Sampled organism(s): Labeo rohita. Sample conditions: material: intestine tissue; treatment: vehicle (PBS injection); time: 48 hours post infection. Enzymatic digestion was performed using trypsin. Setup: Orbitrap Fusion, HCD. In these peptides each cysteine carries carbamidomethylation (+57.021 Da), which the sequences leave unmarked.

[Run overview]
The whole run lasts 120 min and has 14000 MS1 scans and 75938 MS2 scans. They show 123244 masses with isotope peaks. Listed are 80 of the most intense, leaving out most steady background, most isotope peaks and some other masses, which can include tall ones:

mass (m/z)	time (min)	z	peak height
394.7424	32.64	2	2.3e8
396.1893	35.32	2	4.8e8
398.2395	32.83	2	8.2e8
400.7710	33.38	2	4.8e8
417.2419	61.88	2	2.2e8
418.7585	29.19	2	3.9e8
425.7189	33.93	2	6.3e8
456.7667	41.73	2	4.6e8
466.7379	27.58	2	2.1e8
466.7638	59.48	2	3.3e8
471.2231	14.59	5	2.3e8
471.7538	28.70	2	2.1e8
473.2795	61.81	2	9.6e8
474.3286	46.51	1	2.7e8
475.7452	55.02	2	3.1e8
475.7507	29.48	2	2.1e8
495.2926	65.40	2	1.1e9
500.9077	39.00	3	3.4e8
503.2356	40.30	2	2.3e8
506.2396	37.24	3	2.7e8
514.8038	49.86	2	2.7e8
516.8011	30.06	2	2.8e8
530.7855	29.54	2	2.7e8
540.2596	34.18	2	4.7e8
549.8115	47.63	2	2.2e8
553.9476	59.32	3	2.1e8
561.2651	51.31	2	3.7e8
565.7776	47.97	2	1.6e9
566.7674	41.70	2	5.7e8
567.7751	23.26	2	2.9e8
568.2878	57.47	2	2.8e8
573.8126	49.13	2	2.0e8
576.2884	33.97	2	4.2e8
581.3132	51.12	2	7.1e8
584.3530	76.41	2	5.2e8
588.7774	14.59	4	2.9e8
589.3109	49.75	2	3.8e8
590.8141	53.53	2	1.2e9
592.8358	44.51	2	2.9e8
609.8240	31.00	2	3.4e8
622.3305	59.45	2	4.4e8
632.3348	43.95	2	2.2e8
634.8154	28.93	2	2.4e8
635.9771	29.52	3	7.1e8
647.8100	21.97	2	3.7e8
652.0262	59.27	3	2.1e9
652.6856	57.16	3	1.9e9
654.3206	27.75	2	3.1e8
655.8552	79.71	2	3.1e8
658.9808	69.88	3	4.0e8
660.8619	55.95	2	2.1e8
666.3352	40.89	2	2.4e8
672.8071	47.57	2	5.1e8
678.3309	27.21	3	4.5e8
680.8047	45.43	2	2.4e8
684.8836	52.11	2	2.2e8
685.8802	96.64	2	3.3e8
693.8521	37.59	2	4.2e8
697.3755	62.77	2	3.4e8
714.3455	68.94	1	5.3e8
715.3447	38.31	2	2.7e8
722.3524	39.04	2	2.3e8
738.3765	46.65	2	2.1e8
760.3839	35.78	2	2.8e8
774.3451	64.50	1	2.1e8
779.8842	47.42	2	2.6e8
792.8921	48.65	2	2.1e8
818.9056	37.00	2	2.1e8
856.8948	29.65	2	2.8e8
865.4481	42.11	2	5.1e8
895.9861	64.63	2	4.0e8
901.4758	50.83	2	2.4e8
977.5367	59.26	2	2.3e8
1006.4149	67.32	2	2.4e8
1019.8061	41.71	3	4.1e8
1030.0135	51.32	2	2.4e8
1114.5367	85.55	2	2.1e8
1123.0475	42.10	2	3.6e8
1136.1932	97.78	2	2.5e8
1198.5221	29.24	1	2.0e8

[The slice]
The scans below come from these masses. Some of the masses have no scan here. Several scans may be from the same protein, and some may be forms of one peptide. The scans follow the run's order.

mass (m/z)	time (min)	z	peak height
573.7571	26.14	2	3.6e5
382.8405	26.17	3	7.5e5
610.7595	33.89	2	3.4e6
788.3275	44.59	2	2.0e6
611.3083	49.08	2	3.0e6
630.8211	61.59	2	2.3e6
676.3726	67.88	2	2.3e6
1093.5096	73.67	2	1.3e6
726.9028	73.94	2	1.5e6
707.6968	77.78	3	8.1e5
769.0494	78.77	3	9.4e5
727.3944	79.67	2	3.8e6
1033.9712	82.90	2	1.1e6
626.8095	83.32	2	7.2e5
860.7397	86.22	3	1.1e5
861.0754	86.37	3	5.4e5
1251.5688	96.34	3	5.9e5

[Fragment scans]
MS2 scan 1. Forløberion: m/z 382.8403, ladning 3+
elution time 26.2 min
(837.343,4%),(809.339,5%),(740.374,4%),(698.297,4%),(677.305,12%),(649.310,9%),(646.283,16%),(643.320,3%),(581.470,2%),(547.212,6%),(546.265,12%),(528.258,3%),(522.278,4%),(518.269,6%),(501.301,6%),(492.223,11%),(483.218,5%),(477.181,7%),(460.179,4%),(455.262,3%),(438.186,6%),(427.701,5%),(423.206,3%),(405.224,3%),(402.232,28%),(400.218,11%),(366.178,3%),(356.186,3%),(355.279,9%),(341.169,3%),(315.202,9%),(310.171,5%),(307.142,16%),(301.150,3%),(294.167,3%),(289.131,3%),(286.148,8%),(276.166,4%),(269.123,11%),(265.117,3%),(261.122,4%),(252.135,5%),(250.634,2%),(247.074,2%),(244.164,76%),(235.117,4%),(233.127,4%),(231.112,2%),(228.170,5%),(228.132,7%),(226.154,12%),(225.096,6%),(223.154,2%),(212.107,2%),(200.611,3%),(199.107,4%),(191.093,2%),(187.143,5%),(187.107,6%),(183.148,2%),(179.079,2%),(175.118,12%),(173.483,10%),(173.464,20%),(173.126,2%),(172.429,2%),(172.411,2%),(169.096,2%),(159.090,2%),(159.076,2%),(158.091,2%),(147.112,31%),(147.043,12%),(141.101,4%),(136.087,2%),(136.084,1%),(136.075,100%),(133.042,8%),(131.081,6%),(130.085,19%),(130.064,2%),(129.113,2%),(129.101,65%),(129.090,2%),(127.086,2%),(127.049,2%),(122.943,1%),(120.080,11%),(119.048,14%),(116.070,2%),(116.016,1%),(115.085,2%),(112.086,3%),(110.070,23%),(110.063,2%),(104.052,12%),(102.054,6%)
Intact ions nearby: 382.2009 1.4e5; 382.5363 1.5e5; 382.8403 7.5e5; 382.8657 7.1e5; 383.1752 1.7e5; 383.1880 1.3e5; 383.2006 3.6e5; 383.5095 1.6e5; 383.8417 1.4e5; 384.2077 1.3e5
Peptide candidates: {"YERPYMCK": "99%"}
Source protein: Macrophage mannose receptor 1-like protein (ROHU_032108, A0A498LHV4)
Fragment matches: 136.075: imm(Y), 129.101: y1-H2O, 147.112: y1, 130.085: y1-NH3, 307.142: y2, 546.265: b4, 104.052: imm(M), 492.223: y7^2+, 133.042: imm(C(cam)), 102.054: imm(E), 438.186: y3, 518.269: a4, 483.218: y7-H2O^2+, 427.701: y6^2+, 698.297: y5, 528.258: b4-H2O, 265.117: a2, 289.131: y2-H2O, 112.086: imm(R-NH3), 129.113: imm(R)
Looks chimeric with: VKGDMDVSAPK (3+), giving 228.170: b2, 244.164: y2, 315.202: y3, 400.218: b4, 402.232: y4, 501.301: y5, 646.283: b6

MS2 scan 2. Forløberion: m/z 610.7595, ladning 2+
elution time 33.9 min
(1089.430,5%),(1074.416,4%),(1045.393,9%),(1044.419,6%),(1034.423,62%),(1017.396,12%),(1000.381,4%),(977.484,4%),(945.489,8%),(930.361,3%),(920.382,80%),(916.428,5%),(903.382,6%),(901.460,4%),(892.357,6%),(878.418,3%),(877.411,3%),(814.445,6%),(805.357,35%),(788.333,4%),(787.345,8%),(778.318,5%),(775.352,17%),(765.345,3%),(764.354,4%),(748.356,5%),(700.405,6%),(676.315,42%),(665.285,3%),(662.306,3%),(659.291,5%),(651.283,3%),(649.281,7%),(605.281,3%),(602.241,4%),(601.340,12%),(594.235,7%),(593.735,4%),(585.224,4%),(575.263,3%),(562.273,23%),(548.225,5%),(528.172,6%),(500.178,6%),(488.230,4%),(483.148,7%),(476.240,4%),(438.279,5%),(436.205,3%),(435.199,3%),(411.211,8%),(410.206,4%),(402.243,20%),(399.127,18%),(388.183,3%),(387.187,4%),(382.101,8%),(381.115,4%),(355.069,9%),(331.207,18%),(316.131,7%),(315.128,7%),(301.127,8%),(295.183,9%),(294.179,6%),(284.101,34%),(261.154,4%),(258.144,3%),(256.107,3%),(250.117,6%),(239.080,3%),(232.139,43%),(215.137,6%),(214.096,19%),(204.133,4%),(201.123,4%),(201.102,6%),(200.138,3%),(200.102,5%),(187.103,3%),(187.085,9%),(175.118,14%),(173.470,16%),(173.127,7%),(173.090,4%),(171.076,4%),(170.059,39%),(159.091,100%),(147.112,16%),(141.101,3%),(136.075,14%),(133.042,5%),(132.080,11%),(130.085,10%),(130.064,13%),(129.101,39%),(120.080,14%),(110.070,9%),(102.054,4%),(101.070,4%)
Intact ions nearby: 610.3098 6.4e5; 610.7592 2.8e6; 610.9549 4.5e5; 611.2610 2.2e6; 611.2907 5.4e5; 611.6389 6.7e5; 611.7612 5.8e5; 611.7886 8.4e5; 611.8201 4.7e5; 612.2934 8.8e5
Peptide candidates: {"WNDENCAVGR": "99%"}
Source protein: Macrophage mannose receptor 1-like protein (ROHU_032108, A0A498LHV4)
Fragment matches: 159.091: imm(W), 920.382: y8, 1034.423: y9, 232.139: y2, 676.315: y6, 805.357: y7, 284.101: b2-NH3, 562.273: y5, 402.243: y4, 331.207: y3, 399.127: b3-NH3, 175.118: y1, 1017.396: y9-NH3, 787.345: y7-H2O, 301.127: b2, 528.172: b4-NH3, 133.042: imm(C(cam)), 659.291: y6-NH3, 788.333: y7-NH3, 102.054: imm(E), 602.241: p-NH3^2+

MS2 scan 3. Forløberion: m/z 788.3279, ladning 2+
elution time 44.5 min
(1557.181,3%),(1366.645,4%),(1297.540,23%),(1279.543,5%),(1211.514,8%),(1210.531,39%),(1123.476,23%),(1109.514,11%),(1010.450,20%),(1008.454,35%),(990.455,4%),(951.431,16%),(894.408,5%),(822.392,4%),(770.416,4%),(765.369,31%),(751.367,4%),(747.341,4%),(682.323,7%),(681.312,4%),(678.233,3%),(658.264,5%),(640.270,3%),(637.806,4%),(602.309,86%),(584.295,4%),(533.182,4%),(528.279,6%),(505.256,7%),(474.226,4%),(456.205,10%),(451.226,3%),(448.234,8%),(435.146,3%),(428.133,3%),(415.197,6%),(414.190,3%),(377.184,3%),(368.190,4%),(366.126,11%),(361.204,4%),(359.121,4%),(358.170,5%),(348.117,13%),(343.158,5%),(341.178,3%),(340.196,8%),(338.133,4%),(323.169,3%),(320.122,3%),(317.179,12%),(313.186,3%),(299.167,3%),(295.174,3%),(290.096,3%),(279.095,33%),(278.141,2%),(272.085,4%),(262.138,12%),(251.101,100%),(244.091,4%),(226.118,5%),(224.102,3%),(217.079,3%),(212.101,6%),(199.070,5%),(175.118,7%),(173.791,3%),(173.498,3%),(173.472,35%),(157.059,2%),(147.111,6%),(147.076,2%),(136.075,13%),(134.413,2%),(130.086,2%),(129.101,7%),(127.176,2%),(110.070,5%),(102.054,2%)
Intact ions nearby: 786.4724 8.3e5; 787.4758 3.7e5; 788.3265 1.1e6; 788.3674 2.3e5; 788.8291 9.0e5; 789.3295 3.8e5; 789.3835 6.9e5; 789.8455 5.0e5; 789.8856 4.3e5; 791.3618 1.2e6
Peptide candidates: {"DYSSDGGEYPGSVDK": "99%"}
Source protein: Macrophage mannose receptor 1-like protein (ROHU_032108, A0A498LHV4)
Fragment matches: 251.101: a2, 602.309: y6, 1008.454: y10, 279.095: b2, 765.369: y7, 1123.476: y11, 1297.540: y13, 951.431: y9, 348.117: b3-H2O, 136.075: imm(Y), 262.138: y2, 366.126: b3, 456.205: internal PGSVD, 448.234: y4, 129.101: y1-H2O, 505.256: y5, 147.111: y1, 1279.543: y13-H2O, 894.408: y8, 272.085: internal SSD-H2O, 361.204: y3, 584.295: y6-H2O, 338.133: a3, 244.091: internal GGE, 341.178: internal PGSV, 435.146: b4-H2O, 640.270: y13-H2O^2+, 290.096: internal SSD, 130.086: y1-NH3, 102.054: imm(E)

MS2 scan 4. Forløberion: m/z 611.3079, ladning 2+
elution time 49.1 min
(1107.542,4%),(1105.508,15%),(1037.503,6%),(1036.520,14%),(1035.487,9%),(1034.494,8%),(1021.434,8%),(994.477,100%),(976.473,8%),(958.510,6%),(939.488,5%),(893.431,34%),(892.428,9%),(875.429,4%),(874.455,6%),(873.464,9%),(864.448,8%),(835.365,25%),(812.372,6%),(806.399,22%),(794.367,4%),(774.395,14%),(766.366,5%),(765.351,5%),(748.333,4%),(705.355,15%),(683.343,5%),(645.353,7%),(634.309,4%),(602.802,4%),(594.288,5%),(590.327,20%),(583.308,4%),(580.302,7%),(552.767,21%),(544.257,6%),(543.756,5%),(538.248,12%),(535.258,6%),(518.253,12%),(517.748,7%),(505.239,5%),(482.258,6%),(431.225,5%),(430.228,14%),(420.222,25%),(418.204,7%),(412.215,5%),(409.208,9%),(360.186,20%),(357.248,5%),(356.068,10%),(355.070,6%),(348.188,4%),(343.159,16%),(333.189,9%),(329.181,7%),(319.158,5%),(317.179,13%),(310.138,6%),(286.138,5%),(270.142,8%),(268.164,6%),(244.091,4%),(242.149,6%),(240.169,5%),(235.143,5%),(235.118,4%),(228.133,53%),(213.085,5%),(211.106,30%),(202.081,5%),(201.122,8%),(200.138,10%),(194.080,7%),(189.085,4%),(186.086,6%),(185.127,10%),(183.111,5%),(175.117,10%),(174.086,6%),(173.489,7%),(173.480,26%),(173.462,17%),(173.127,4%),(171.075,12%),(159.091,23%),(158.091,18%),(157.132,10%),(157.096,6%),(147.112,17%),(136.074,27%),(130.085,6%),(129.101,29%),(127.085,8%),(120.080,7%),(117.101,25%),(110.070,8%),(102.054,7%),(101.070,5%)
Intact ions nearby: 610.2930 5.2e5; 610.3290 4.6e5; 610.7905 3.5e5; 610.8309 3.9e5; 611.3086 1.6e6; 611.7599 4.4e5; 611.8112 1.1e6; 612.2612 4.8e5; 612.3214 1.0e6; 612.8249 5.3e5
Peptide candidates: {"VQTSTDGLSWK": "99%"}
Source protein: Macrophage mannose receptor 1-like protein (ROHU_032108, A0A498LHV4)
Fragment matches: 994.477: y9, 228.133: b2, 893.431: y8, 211.106: b2-NH3, 129.101: y1-H2O, 420.222: y3, 159.091: imm(W), 806.399: y7, 552.767: y10-H2O^2+, 590.327: y5, 147.112: y1, 1105.508: y10-NH3, 705.355: y6, 200.138: a2, 333.189: y2, 976.473: y9-H2O, 329.181: b3, 130.085: y1-NH3, 101.070: imm(Q), 286.138: internal DGL

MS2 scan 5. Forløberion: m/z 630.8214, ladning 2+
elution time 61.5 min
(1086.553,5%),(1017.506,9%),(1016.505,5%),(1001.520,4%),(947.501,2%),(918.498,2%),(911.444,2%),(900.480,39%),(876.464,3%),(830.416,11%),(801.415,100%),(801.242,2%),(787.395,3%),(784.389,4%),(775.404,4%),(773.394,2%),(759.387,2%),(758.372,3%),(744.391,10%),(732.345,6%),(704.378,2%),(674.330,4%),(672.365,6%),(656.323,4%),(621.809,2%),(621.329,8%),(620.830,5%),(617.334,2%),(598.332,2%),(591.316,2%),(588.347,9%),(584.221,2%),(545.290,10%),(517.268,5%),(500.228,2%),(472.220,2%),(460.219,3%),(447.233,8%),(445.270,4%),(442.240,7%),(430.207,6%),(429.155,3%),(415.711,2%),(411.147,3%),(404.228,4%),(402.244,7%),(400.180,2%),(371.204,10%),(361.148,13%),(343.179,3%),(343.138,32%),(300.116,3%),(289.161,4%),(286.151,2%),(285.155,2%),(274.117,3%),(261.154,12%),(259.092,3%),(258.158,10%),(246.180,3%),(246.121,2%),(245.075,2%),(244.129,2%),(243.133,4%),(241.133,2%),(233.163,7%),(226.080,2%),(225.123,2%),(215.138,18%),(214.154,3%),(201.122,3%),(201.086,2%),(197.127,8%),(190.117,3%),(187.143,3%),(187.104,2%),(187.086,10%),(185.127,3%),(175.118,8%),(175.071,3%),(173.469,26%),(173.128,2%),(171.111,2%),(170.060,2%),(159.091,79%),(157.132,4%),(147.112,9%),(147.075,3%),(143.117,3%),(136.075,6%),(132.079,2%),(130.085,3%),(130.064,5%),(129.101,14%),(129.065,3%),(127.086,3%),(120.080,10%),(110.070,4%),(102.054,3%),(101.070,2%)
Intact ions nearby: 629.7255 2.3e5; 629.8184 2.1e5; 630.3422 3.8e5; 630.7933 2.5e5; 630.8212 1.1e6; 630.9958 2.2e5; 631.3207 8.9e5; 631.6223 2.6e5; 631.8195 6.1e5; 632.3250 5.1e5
Peptide candidates: {"SSWVGLNDINR": "99%"}
Source protein: Macrophage mannose receptor 1-like protein (ROHU_032108, A0A498LHV4)
Fragment matches: 801.415: y7, 159.091: imm(W), 900.480: y8, 343.138: b3-H2O, 361.148: b3, 258.158: internal WV-CO, 744.391: y6, 175.118: y1, 402.244: y3, 442.240: y8-NH3^2+, 430.207: internal SWVG, 1086.553: y9, 517.268: y4, 289.161: y2, 784.389: y7-NH3, 274.117: internal SW, 143.117: internal GL-CO, 147.075: a2, 175.071: b2, 460.219: b4, 286.151: internal WV, 171.111: internal GL, 246.121: internal SW-CO, 621.809: p-H2O^2+, 285.155: internal GLN, 400.180: internal GLND

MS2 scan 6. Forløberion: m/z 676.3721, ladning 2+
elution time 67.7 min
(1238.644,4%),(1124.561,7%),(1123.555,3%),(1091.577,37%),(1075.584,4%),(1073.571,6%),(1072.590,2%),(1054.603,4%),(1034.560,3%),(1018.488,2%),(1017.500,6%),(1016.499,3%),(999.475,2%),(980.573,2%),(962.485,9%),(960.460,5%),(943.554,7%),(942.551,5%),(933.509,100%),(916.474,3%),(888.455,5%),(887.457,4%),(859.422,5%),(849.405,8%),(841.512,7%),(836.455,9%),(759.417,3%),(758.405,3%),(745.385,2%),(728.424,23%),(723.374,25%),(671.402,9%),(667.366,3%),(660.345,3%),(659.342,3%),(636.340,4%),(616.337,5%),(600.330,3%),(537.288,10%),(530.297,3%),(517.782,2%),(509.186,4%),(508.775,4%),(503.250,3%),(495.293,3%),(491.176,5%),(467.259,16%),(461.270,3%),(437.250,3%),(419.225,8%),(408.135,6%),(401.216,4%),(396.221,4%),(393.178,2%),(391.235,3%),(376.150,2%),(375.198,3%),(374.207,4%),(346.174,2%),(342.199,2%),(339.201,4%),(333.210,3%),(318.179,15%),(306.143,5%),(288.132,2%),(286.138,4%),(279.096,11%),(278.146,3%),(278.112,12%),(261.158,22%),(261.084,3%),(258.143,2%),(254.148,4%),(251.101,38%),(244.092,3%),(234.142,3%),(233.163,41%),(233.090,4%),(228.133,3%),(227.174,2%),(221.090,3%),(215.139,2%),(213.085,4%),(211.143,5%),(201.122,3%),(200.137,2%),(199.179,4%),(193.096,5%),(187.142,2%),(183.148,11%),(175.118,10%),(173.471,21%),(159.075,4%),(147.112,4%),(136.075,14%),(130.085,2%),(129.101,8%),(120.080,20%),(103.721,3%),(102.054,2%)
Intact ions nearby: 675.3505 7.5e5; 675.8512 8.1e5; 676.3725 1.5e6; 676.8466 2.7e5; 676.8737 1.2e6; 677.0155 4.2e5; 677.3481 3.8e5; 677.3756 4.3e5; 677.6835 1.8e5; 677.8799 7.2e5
Peptide candidates: {"LFGTPISAQYVR": "99%"}
Source protein: Macrophage mannose receptor 1-like protein (ROHU_032108, A0A498LHV4)
Fragment matches: 933.509: y8, 233.163: a2, 1091.577: y10, 723.374: y6, 261.158: b2, 120.080: imm(F), 467.259: y8^2+, 318.179: b3, 136.075: imm(Y), 183.148: internal PI-CO, 537.288: y10-H2O^2+, 175.118: y1, 836.455: y7, 419.225: b4, 1073.571: y10-H2O, 211.143: internal PI, 306.143: internal FGT, 636.340: y5, 159.075: internal GT, 508.775: y9-H2O^2+, 1238.644: y11, 401.216: b4-H2O, 667.366: p-H2O^2+, 1034.560: y9, 437.250: y3, 201.122: internal IS, 916.474: y8-NH3, 517.782: y9^2+, 288.132: internal FGT-H2O
Looks chimeric with: DYETLGPLQVSK (2+), giving 147.112: y1, 234.142: y2, 279.096: b2, 333.210: y3, 408.135: b3, 461.270: y4, 509.186: b4, 671.402: y6, 728.424: y7, 841.512: y8, 942.551: y9

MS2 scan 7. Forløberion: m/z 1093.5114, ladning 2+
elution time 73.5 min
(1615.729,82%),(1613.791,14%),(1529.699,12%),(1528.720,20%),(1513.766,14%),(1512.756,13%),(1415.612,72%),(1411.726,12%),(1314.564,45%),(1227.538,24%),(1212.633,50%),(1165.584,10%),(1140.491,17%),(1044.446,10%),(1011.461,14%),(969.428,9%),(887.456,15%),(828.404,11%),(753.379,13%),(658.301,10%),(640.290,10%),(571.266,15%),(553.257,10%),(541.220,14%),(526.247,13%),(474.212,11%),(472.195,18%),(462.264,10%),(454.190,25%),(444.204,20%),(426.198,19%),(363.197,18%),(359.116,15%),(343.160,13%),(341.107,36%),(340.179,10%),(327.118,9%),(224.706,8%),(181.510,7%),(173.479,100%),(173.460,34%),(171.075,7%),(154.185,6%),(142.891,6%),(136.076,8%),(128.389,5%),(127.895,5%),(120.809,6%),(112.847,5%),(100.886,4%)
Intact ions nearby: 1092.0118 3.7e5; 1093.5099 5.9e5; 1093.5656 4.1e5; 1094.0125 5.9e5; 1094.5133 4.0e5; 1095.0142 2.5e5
Peptide candidates: {"EGGDLVSITSSEEEQYVTSR": "99%"}
Source protein: Macrophage mannose receptor 1-like protein (ROHU_032108, A0A498LHV4)
Fragment matches: 1615.729: y14, 1415.612: y12, 1314.564: y11, 341.107: b4-H2O, 454.190: b5-H2O, 1227.538: y10, 444.204: a5, 1528.720: y13, 363.197: y3, 472.195: b5, 1140.491: y9, 359.116: b4, 571.266: b6, 1011.461: y8, 753.379: y6, 343.160: internal GGDL, 640.290: b7-H2O, 462.264: y4, 658.301: b7, 553.257: b6-H2O, 136.076: imm(Y)

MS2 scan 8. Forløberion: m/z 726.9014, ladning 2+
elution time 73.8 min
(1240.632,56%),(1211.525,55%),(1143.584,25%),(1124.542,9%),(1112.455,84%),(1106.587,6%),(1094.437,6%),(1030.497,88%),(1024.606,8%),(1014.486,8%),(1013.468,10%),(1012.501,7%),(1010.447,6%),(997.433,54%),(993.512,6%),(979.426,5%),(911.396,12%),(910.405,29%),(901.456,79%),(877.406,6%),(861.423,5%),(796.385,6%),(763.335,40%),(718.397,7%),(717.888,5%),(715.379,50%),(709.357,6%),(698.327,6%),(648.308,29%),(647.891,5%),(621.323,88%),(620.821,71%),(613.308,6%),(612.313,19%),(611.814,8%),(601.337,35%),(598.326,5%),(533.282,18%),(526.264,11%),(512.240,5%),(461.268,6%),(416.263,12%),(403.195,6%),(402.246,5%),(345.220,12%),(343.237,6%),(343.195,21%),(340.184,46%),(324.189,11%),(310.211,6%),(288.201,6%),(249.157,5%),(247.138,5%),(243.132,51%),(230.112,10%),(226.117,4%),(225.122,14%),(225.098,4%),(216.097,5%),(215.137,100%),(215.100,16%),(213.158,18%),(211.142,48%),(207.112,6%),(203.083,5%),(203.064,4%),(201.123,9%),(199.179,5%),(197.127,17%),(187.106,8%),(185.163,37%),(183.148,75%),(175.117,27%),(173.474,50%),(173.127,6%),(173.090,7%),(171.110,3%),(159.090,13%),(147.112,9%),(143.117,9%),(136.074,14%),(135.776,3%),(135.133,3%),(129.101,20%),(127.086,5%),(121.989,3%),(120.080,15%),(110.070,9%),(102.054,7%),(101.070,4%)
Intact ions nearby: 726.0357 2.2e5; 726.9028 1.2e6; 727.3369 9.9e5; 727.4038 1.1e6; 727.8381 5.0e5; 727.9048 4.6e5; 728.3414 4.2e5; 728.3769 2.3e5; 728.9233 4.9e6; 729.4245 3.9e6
Peptide candidates: {"VLPLEWNGQAGLR": "99%"}
Source protein: Macrophage mannose receptor 1-like protein (ROHU_032108, A0A498LHV4)
Fragment matches: 1030.497: y9, 621.323: y11^2+ isotope, 901.456: y8, 620.821: y11^2+, 1240.632: y11, 715.379: y7, 340.184: internal PLE, 185.163: a2, 601.337: y6, 175.117: y1, 1143.584: y10, 612.313: y11-NH3^2+, 213.158: b2, 159.090: imm(W), 416.263: y4, 345.220: y3, 526.264: internal PLEW, 1013.468: y9-NH3, 611.814: y11-H2O^2+, 102.054: imm(E), 288.201: y2, 310.211: b3, 717.888: p-H2O^2+, 101.070: imm(Q)
Looks chimeric with: EIVDSFDDMNLR (2+), giving 243.132: b2, 402.246: y3, 533.282: y4, 648.308: y5, 763.335: y6, 910.405: y7, 997.433: y8, 1112.455: y9, 1211.525: y10

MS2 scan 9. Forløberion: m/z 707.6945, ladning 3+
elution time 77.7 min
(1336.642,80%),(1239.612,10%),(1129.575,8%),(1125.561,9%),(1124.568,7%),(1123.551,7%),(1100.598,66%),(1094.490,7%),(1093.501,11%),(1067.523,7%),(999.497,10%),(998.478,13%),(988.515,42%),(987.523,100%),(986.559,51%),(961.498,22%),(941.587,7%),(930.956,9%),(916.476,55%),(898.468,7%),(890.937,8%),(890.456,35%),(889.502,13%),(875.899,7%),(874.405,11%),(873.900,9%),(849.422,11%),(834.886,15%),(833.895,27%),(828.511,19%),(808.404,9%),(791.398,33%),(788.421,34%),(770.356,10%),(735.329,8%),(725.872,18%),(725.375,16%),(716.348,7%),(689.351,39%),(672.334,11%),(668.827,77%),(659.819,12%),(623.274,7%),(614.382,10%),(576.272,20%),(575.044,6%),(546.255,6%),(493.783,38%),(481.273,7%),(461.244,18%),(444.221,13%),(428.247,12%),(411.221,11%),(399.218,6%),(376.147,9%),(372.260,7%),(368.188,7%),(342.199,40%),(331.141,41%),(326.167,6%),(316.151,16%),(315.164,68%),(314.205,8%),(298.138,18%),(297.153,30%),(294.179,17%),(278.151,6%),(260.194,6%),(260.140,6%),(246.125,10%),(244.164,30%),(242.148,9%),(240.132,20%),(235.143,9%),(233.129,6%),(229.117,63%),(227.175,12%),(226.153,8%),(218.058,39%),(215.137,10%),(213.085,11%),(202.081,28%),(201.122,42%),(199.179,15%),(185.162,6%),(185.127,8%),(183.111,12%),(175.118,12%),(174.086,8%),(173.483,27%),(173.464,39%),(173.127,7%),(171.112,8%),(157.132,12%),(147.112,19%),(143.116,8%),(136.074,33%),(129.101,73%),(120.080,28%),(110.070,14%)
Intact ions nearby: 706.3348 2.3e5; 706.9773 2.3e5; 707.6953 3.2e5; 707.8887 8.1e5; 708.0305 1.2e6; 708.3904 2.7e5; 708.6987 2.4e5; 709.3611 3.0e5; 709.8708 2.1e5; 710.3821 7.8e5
Peptide candidates: {"LDILGCLPDYAVTCSAKPK": "99%"}
Source protein: Macrophage mannose receptor 1-like protein (ROHU_032108, A0A498LHV4)
Fragment matches: 1336.642: y12, 668.827: y12^2+, 129.101: y1-H2O, 229.117: b2, 201.122: a2, 331.141: internal LGC, 342.199: b3, 136.074: imm(Y), 791.398: y7, 244.164: y2, 833.895: y15^2+, 961.498: y9, 147.112: y1, 725.872: y13^2+ isotope, 725.375: y13^2+, 444.221: internal ILGC, 659.819: y12-H2O^2+, 672.334: b6, 376.147: internal PDY, 314.205: a3, 226.153: y2-H2O, 1124.568: y10, 372.260: y3, 546.255: internal PDYAV, 399.218: internal DILG, 326.167: internal LPD
Looks chimeric with: NSILAQVLDQSAR (2+), giving 175.118: y1, 202.081: b2, 315.164: b3, 428.247: b4, 461.244: y4, 576.272: y5, 689.351: y6, 788.421: y7, 916.476: y8, 1100.598: y10

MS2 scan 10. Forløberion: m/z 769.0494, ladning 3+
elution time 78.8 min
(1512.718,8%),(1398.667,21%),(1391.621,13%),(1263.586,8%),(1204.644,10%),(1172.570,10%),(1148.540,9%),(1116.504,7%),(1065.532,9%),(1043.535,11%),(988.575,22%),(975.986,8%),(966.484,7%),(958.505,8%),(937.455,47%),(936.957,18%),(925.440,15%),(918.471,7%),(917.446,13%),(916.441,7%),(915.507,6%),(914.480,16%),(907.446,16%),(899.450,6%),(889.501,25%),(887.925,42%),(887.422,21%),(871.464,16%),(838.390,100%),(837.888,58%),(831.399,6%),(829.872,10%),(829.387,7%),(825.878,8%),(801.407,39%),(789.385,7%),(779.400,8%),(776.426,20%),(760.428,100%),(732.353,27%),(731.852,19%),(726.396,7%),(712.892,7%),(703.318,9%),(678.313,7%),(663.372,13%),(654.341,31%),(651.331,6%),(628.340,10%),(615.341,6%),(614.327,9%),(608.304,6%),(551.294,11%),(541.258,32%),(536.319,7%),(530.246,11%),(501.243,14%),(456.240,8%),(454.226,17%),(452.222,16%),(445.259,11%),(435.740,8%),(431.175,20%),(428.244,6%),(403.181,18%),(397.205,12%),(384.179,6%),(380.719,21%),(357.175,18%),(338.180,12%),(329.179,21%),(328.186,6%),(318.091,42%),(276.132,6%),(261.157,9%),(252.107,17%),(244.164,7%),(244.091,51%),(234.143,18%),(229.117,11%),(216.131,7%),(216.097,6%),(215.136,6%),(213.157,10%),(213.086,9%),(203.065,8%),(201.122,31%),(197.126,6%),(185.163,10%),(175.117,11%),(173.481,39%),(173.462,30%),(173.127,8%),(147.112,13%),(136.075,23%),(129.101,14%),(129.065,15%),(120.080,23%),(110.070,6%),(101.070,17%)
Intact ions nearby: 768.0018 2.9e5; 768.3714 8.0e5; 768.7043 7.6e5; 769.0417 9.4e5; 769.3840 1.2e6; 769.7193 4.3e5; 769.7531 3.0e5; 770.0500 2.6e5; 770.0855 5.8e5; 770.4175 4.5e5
Peptide candidates: {"GADLVSIHNPEEEIFLSGYSK": "99%"}
Source protein: Macrophage mannose receptor 1-like protein (ROHU_032108, A0A498LHV4)
Fragment matches: 244.091: b3, 801.407: y7, 541.258: y5, 654.341: y6, 120.080: imm(F), 136.075: imm(Y), 329.179: a4, 1398.667: y12, 234.143: y2, 357.175: b4, 454.226: y4, 101.070: a2, 452.222: internal SIHN, 129.065: b2, 925.440: y16^2+, 129.101: y1-H2O, 917.446: b17-H2O^2+, 147.112: y1, 1391.621: b13, 338.180: internal SIH, 397.205: y3, 1043.535: y9, 1172.570: y10, 1512.718: y13, 456.240: b5, 916.441: y16-H2O^2+, 216.131: y2-H2O, 328.186: internal DLV, 428.244: a5, 110.070: imm(H), 216.097: a3
Looks chimeric with: LPDLHTVIVTDSQQPGAFQIK (3+), giving 760.428: y7, 776.426: b7, 889.501: b8, 988.575: b9, 1204.644: b11

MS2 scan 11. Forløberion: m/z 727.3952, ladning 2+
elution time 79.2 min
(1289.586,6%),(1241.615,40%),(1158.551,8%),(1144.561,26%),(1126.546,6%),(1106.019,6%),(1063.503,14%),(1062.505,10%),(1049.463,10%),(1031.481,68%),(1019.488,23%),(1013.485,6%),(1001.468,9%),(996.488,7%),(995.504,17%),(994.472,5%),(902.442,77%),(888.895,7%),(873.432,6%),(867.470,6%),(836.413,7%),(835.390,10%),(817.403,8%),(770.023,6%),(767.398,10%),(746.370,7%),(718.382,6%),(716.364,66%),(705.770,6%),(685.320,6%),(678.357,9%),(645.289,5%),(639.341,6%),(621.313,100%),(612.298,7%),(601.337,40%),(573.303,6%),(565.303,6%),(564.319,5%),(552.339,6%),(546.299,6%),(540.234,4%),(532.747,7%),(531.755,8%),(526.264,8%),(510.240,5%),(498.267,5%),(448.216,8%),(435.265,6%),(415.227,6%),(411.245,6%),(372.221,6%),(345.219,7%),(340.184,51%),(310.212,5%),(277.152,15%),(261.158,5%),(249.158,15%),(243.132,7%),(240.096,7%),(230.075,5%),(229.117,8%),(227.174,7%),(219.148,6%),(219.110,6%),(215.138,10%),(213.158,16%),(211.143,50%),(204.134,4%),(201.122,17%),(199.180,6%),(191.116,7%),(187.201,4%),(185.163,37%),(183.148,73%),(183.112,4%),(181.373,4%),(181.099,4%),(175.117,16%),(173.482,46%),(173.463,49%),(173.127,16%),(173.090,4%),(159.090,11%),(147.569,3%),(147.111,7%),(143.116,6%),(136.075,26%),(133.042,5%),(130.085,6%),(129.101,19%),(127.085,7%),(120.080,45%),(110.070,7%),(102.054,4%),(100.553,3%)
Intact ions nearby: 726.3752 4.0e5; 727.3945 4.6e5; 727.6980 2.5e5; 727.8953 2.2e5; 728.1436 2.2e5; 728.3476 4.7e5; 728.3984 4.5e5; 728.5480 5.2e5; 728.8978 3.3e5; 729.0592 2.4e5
Against scan 8, this peptide measures about 0.99 Da heavier. Shared peaks include that scan's b2, b3, y1, y3 and y6. Moved by the same mass: scan 8's y7 to 716.364, y8 to 902.442, y9 to 1031.481, y10 to 1144.561, y11 to 1241.615.
Peptide candidates: {"VLPLEWN[Deamidated]GQAGLR": "99%"}
Source protein: Macrophage mannose receptor 1-like protein (ROHU_032108, A0A498LHV4)
Fragment matches: 621.313: y11^2+, 902.442: y8, 1031.481: y9, 716.364: y7, 340.184: internal PLE, 601.337: y6, 1241.615: y11, 185.163: a2, 1144.561: y10, 175.117: y1, 213.158: b2, 159.090: imm(W), 526.264: internal PLEW, 345.219: y3, 836.413: b7-NH3, 552.339: b5, 1126.546: y10-H2O, 718.382: p-H2O^2+, 310.212: b3, 102.054: imm(E)

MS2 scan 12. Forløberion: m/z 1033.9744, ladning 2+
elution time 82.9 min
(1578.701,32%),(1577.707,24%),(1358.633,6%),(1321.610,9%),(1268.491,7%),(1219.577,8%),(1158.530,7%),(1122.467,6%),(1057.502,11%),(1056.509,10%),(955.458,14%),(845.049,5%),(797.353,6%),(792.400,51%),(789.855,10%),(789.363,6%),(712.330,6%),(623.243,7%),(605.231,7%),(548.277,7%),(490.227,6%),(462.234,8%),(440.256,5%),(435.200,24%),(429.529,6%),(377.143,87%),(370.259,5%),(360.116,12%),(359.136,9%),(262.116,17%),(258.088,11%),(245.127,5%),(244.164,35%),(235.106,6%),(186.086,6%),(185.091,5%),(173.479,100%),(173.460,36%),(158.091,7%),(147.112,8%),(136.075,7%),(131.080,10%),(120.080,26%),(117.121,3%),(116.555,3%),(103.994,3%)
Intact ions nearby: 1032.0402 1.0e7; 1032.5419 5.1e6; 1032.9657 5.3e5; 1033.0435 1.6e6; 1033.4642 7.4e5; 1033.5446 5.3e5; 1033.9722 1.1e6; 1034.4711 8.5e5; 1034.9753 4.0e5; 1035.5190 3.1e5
Peptide candidates: {"FNDLPCTYTYPFICQK": "99%"}
Source protein: Macrophage mannose receptor 1-like protein (ROHU_032108, A0A498LHV4)
Fragment matches: 377.143: b3, 792.400: y6, 1578.701: y12 isotope, 120.080: imm(F), 1577.707: y12, 435.200: y3, 262.116: b2, 955.458: y7, 360.116: b3-NH3, 258.088: internal PC, 1056.509: y8, 359.136: b3-H2O, 1219.577: y9, 147.112: y1, 462.234: a4, 136.075: imm(Y), 623.243: internal PCTYT, 548.277: y4, 789.363: y12^2+, 490.227: b4, 245.127: internal PF

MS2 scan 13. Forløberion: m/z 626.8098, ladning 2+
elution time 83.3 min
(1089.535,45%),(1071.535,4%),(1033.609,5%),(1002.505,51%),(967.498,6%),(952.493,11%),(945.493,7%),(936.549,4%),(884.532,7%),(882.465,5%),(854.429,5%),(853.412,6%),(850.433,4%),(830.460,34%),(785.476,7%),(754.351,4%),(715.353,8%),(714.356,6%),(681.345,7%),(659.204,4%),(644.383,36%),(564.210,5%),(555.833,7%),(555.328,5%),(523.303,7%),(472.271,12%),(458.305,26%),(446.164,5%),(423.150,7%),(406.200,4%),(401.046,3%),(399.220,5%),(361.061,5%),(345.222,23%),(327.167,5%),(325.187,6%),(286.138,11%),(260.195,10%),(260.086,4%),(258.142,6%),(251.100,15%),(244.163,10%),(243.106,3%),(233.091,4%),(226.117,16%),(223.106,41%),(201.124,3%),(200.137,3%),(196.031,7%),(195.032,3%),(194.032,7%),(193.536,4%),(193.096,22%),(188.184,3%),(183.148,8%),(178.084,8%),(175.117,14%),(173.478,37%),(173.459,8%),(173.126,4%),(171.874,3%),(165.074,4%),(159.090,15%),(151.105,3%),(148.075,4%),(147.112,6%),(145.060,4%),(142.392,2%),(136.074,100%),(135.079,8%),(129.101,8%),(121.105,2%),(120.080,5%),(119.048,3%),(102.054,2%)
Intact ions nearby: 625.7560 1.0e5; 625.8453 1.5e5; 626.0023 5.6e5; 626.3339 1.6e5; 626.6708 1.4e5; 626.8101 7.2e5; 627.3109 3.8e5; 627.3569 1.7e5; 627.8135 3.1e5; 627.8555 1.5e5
Peptide candidates: {"YSGDWWIGLR": "99%"}
Source protein: Macrophage mannose receptor 1-like protein (ROHU_032108, A0A498LHV4)
Fragment matches: 136.074: imm(Y), 1002.505: y8, 1089.535: y9, 223.106: a2, 644.383: y5, 830.460: y6, 458.305: y4, 345.222: y3, 159.090: imm(W), 251.100: b2, 175.117: y1, 945.493: y7, 423.150: b4, 446.164: internal SGDW, 260.086: internal SGD, 1071.535: y9-H2O, 233.091: b2-H2O, 145.060: internal SG

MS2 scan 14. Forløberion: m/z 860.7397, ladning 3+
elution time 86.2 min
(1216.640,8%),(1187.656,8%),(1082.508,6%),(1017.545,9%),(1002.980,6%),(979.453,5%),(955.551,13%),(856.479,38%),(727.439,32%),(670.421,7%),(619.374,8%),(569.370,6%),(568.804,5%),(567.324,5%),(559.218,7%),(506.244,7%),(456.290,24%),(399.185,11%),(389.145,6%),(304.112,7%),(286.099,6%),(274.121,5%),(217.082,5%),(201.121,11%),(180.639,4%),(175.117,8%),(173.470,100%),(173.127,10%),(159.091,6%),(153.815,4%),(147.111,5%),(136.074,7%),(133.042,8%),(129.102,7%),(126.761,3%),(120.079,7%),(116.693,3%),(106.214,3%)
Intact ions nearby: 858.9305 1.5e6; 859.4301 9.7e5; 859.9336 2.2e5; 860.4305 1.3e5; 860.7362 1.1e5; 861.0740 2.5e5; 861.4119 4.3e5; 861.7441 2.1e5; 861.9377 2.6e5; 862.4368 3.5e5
Peptide candidates: {"SESICPFGDGASGVCTVEGTLPLAR": "90%"}
Source protein: Macrophage mannose receptor 1-like protein (ROHU_032108, A0A498LHV4)
Fragment matches: 856.479: y8, 727.439: y7, 456.290: y4, 955.551: y9, 201.121: internal SI, 399.185: b4-H2O, 173.127: internal SI-CO, 1216.640: y11, 133.042: imm(C(cam)), 175.117: y1, 670.421: y6, 120.079: imm(F), 559.218: b5-H2O, 304.112: b3, 1082.508: y21^2+, 286.099: b3-H2O, 569.370: y5, 274.121: internal IC, 217.082: b2

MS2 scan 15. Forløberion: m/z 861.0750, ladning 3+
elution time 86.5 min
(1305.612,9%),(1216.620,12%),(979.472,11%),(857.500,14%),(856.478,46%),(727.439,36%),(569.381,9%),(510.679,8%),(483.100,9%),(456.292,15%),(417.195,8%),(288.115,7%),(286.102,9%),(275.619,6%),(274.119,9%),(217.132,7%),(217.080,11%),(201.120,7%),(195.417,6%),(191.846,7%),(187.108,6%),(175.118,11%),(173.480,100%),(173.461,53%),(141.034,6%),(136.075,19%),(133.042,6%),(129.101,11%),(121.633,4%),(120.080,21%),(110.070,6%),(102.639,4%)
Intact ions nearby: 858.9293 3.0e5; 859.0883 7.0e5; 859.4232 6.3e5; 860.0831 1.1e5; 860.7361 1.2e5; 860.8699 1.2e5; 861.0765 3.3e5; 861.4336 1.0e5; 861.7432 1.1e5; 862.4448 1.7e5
Peptide candidates: {"SESICPFGDGASGVCTVEGTLPLAR with an M+1 precursor": "90%"}
Source protein: Macrophage mannose receptor 1-like protein (ROHU_032108, A0A498LHV4)
Fragment matches: 856.478: y8, 727.439: y7, 120.080: imm(F), 456.292: y4, 1216.620: y11, 217.080: b2, 175.118: y1, 286.102: b3-H2O, 569.381: y5, 417.195: b4, 288.115: internal EGT, 133.042: imm(C(cam))

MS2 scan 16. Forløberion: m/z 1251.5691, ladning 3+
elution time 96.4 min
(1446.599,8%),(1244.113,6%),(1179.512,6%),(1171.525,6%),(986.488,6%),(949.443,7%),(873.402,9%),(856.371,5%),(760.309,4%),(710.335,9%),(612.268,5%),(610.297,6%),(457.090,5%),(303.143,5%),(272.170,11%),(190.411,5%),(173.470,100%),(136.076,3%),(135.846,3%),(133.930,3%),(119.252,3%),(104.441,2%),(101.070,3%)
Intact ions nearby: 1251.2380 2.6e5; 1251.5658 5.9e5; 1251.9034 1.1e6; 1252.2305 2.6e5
Peptide candidates: {"TAIEFSNWSPDFPQNSANLWDCGQIYTGNYAGK with an M+1 precursor": "55%"}
Source protein: Macrophage mannose receptor 1-like protein (ROHU_032108, A0A498LHV4), if the peptide is right
Fragment matches: 710.335: y7, 873.402: y8, 949.443: b8, 986.488: y9, 856.371: y8-NH3, 136.076: imm(Y), 101.070: imm(Q)

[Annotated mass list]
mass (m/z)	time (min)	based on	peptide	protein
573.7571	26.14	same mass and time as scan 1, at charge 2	YERPYMCK	Macrophage mannose receptor 1-like protein (A0A498LHV4)
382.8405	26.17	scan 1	YERPYMCK	Macrophage mannose receptor 1-like protein (A0A498LHV4)
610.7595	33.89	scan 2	WNDENCAVGR	Macrophage mannose receptor 1-like protein (A0A498LHV4)
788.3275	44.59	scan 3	DYSSDGGEYPGSVDK	Macrophage mannose receptor 1-like protein (A0A498LHV4)
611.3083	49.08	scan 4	VQTSTDGLSWK	Macrophage mannose receptor 1-like protein (A0A498LHV4)
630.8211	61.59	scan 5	SSWVGLNDINR	Macrophage mannose receptor 1-like protein (A0A498LHV4)
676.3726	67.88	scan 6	LFGTPISAQYVR	Macrophage mannose receptor 1-like protein (A0A498LHV4)
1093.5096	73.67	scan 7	EGGDLVSITSSEEEQYVTSR	Macrophage mannose receptor 1-like protein (A0A498LHV4)
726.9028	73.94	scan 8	VLPLEWNGQAGLR	Macrophage mannose receptor 1-like protein (A0A498LHV4)
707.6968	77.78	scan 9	LDILGCLPDYAVTCSAKPK	Macrophage mannose receptor 1-like protein (A0A498LHV4)
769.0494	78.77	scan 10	GADLVSIHNPEEEIFLSGYSK	Macrophage mannose receptor 1-like protein (A0A498LHV4)
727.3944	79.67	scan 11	VLPLEWN[Deamidated]GQAGLR	Macrophage mannose receptor 1-like protein (A0A498LHV4)
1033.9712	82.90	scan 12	FNDLPCTYTYPFICQK	Macrophage mannose receptor 1-like protein (A0A498LHV4)
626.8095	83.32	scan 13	YSGDWWIGLR	Macrophage mannose receptor 1-like protein (A0A498LHV4)
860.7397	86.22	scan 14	SESICPFGDGASGVCTVEGTLPLAR	Macrophage mannose receptor 1-like protein (A0A498LHV4)
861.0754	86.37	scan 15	SESICPFGDGASGVCTVEGTLPLAR with an M+1 precursor	Macrophage mannose receptor 1-like protein (A0A498LHV4)
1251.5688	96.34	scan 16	TAIEFSNWSPDFPQNSANLWDCGQIYTGNYAGK with an M+1 precursor (uncertain)	Macrophage mannose receptor 1-like protein (A0A498LHV4), if the peptide is right

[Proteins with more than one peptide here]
- Scans 1, 2, 3, 4, 5, 6, 7, 8, 9, 10, 11, 12, 13, 14 and 15: 13 peptides of Macrophage mannose receptor 1-like protein (ROHU_032108, A0A498LHV4). These scans cover residues 731-740, 789-808, 888-895, 1105-1115, 1160-1175, 1297-1321, 1437-1462, 1469-1512, 1802-1811 and 1931-1951 of its 2610 residues. Scan 16 may belong here too.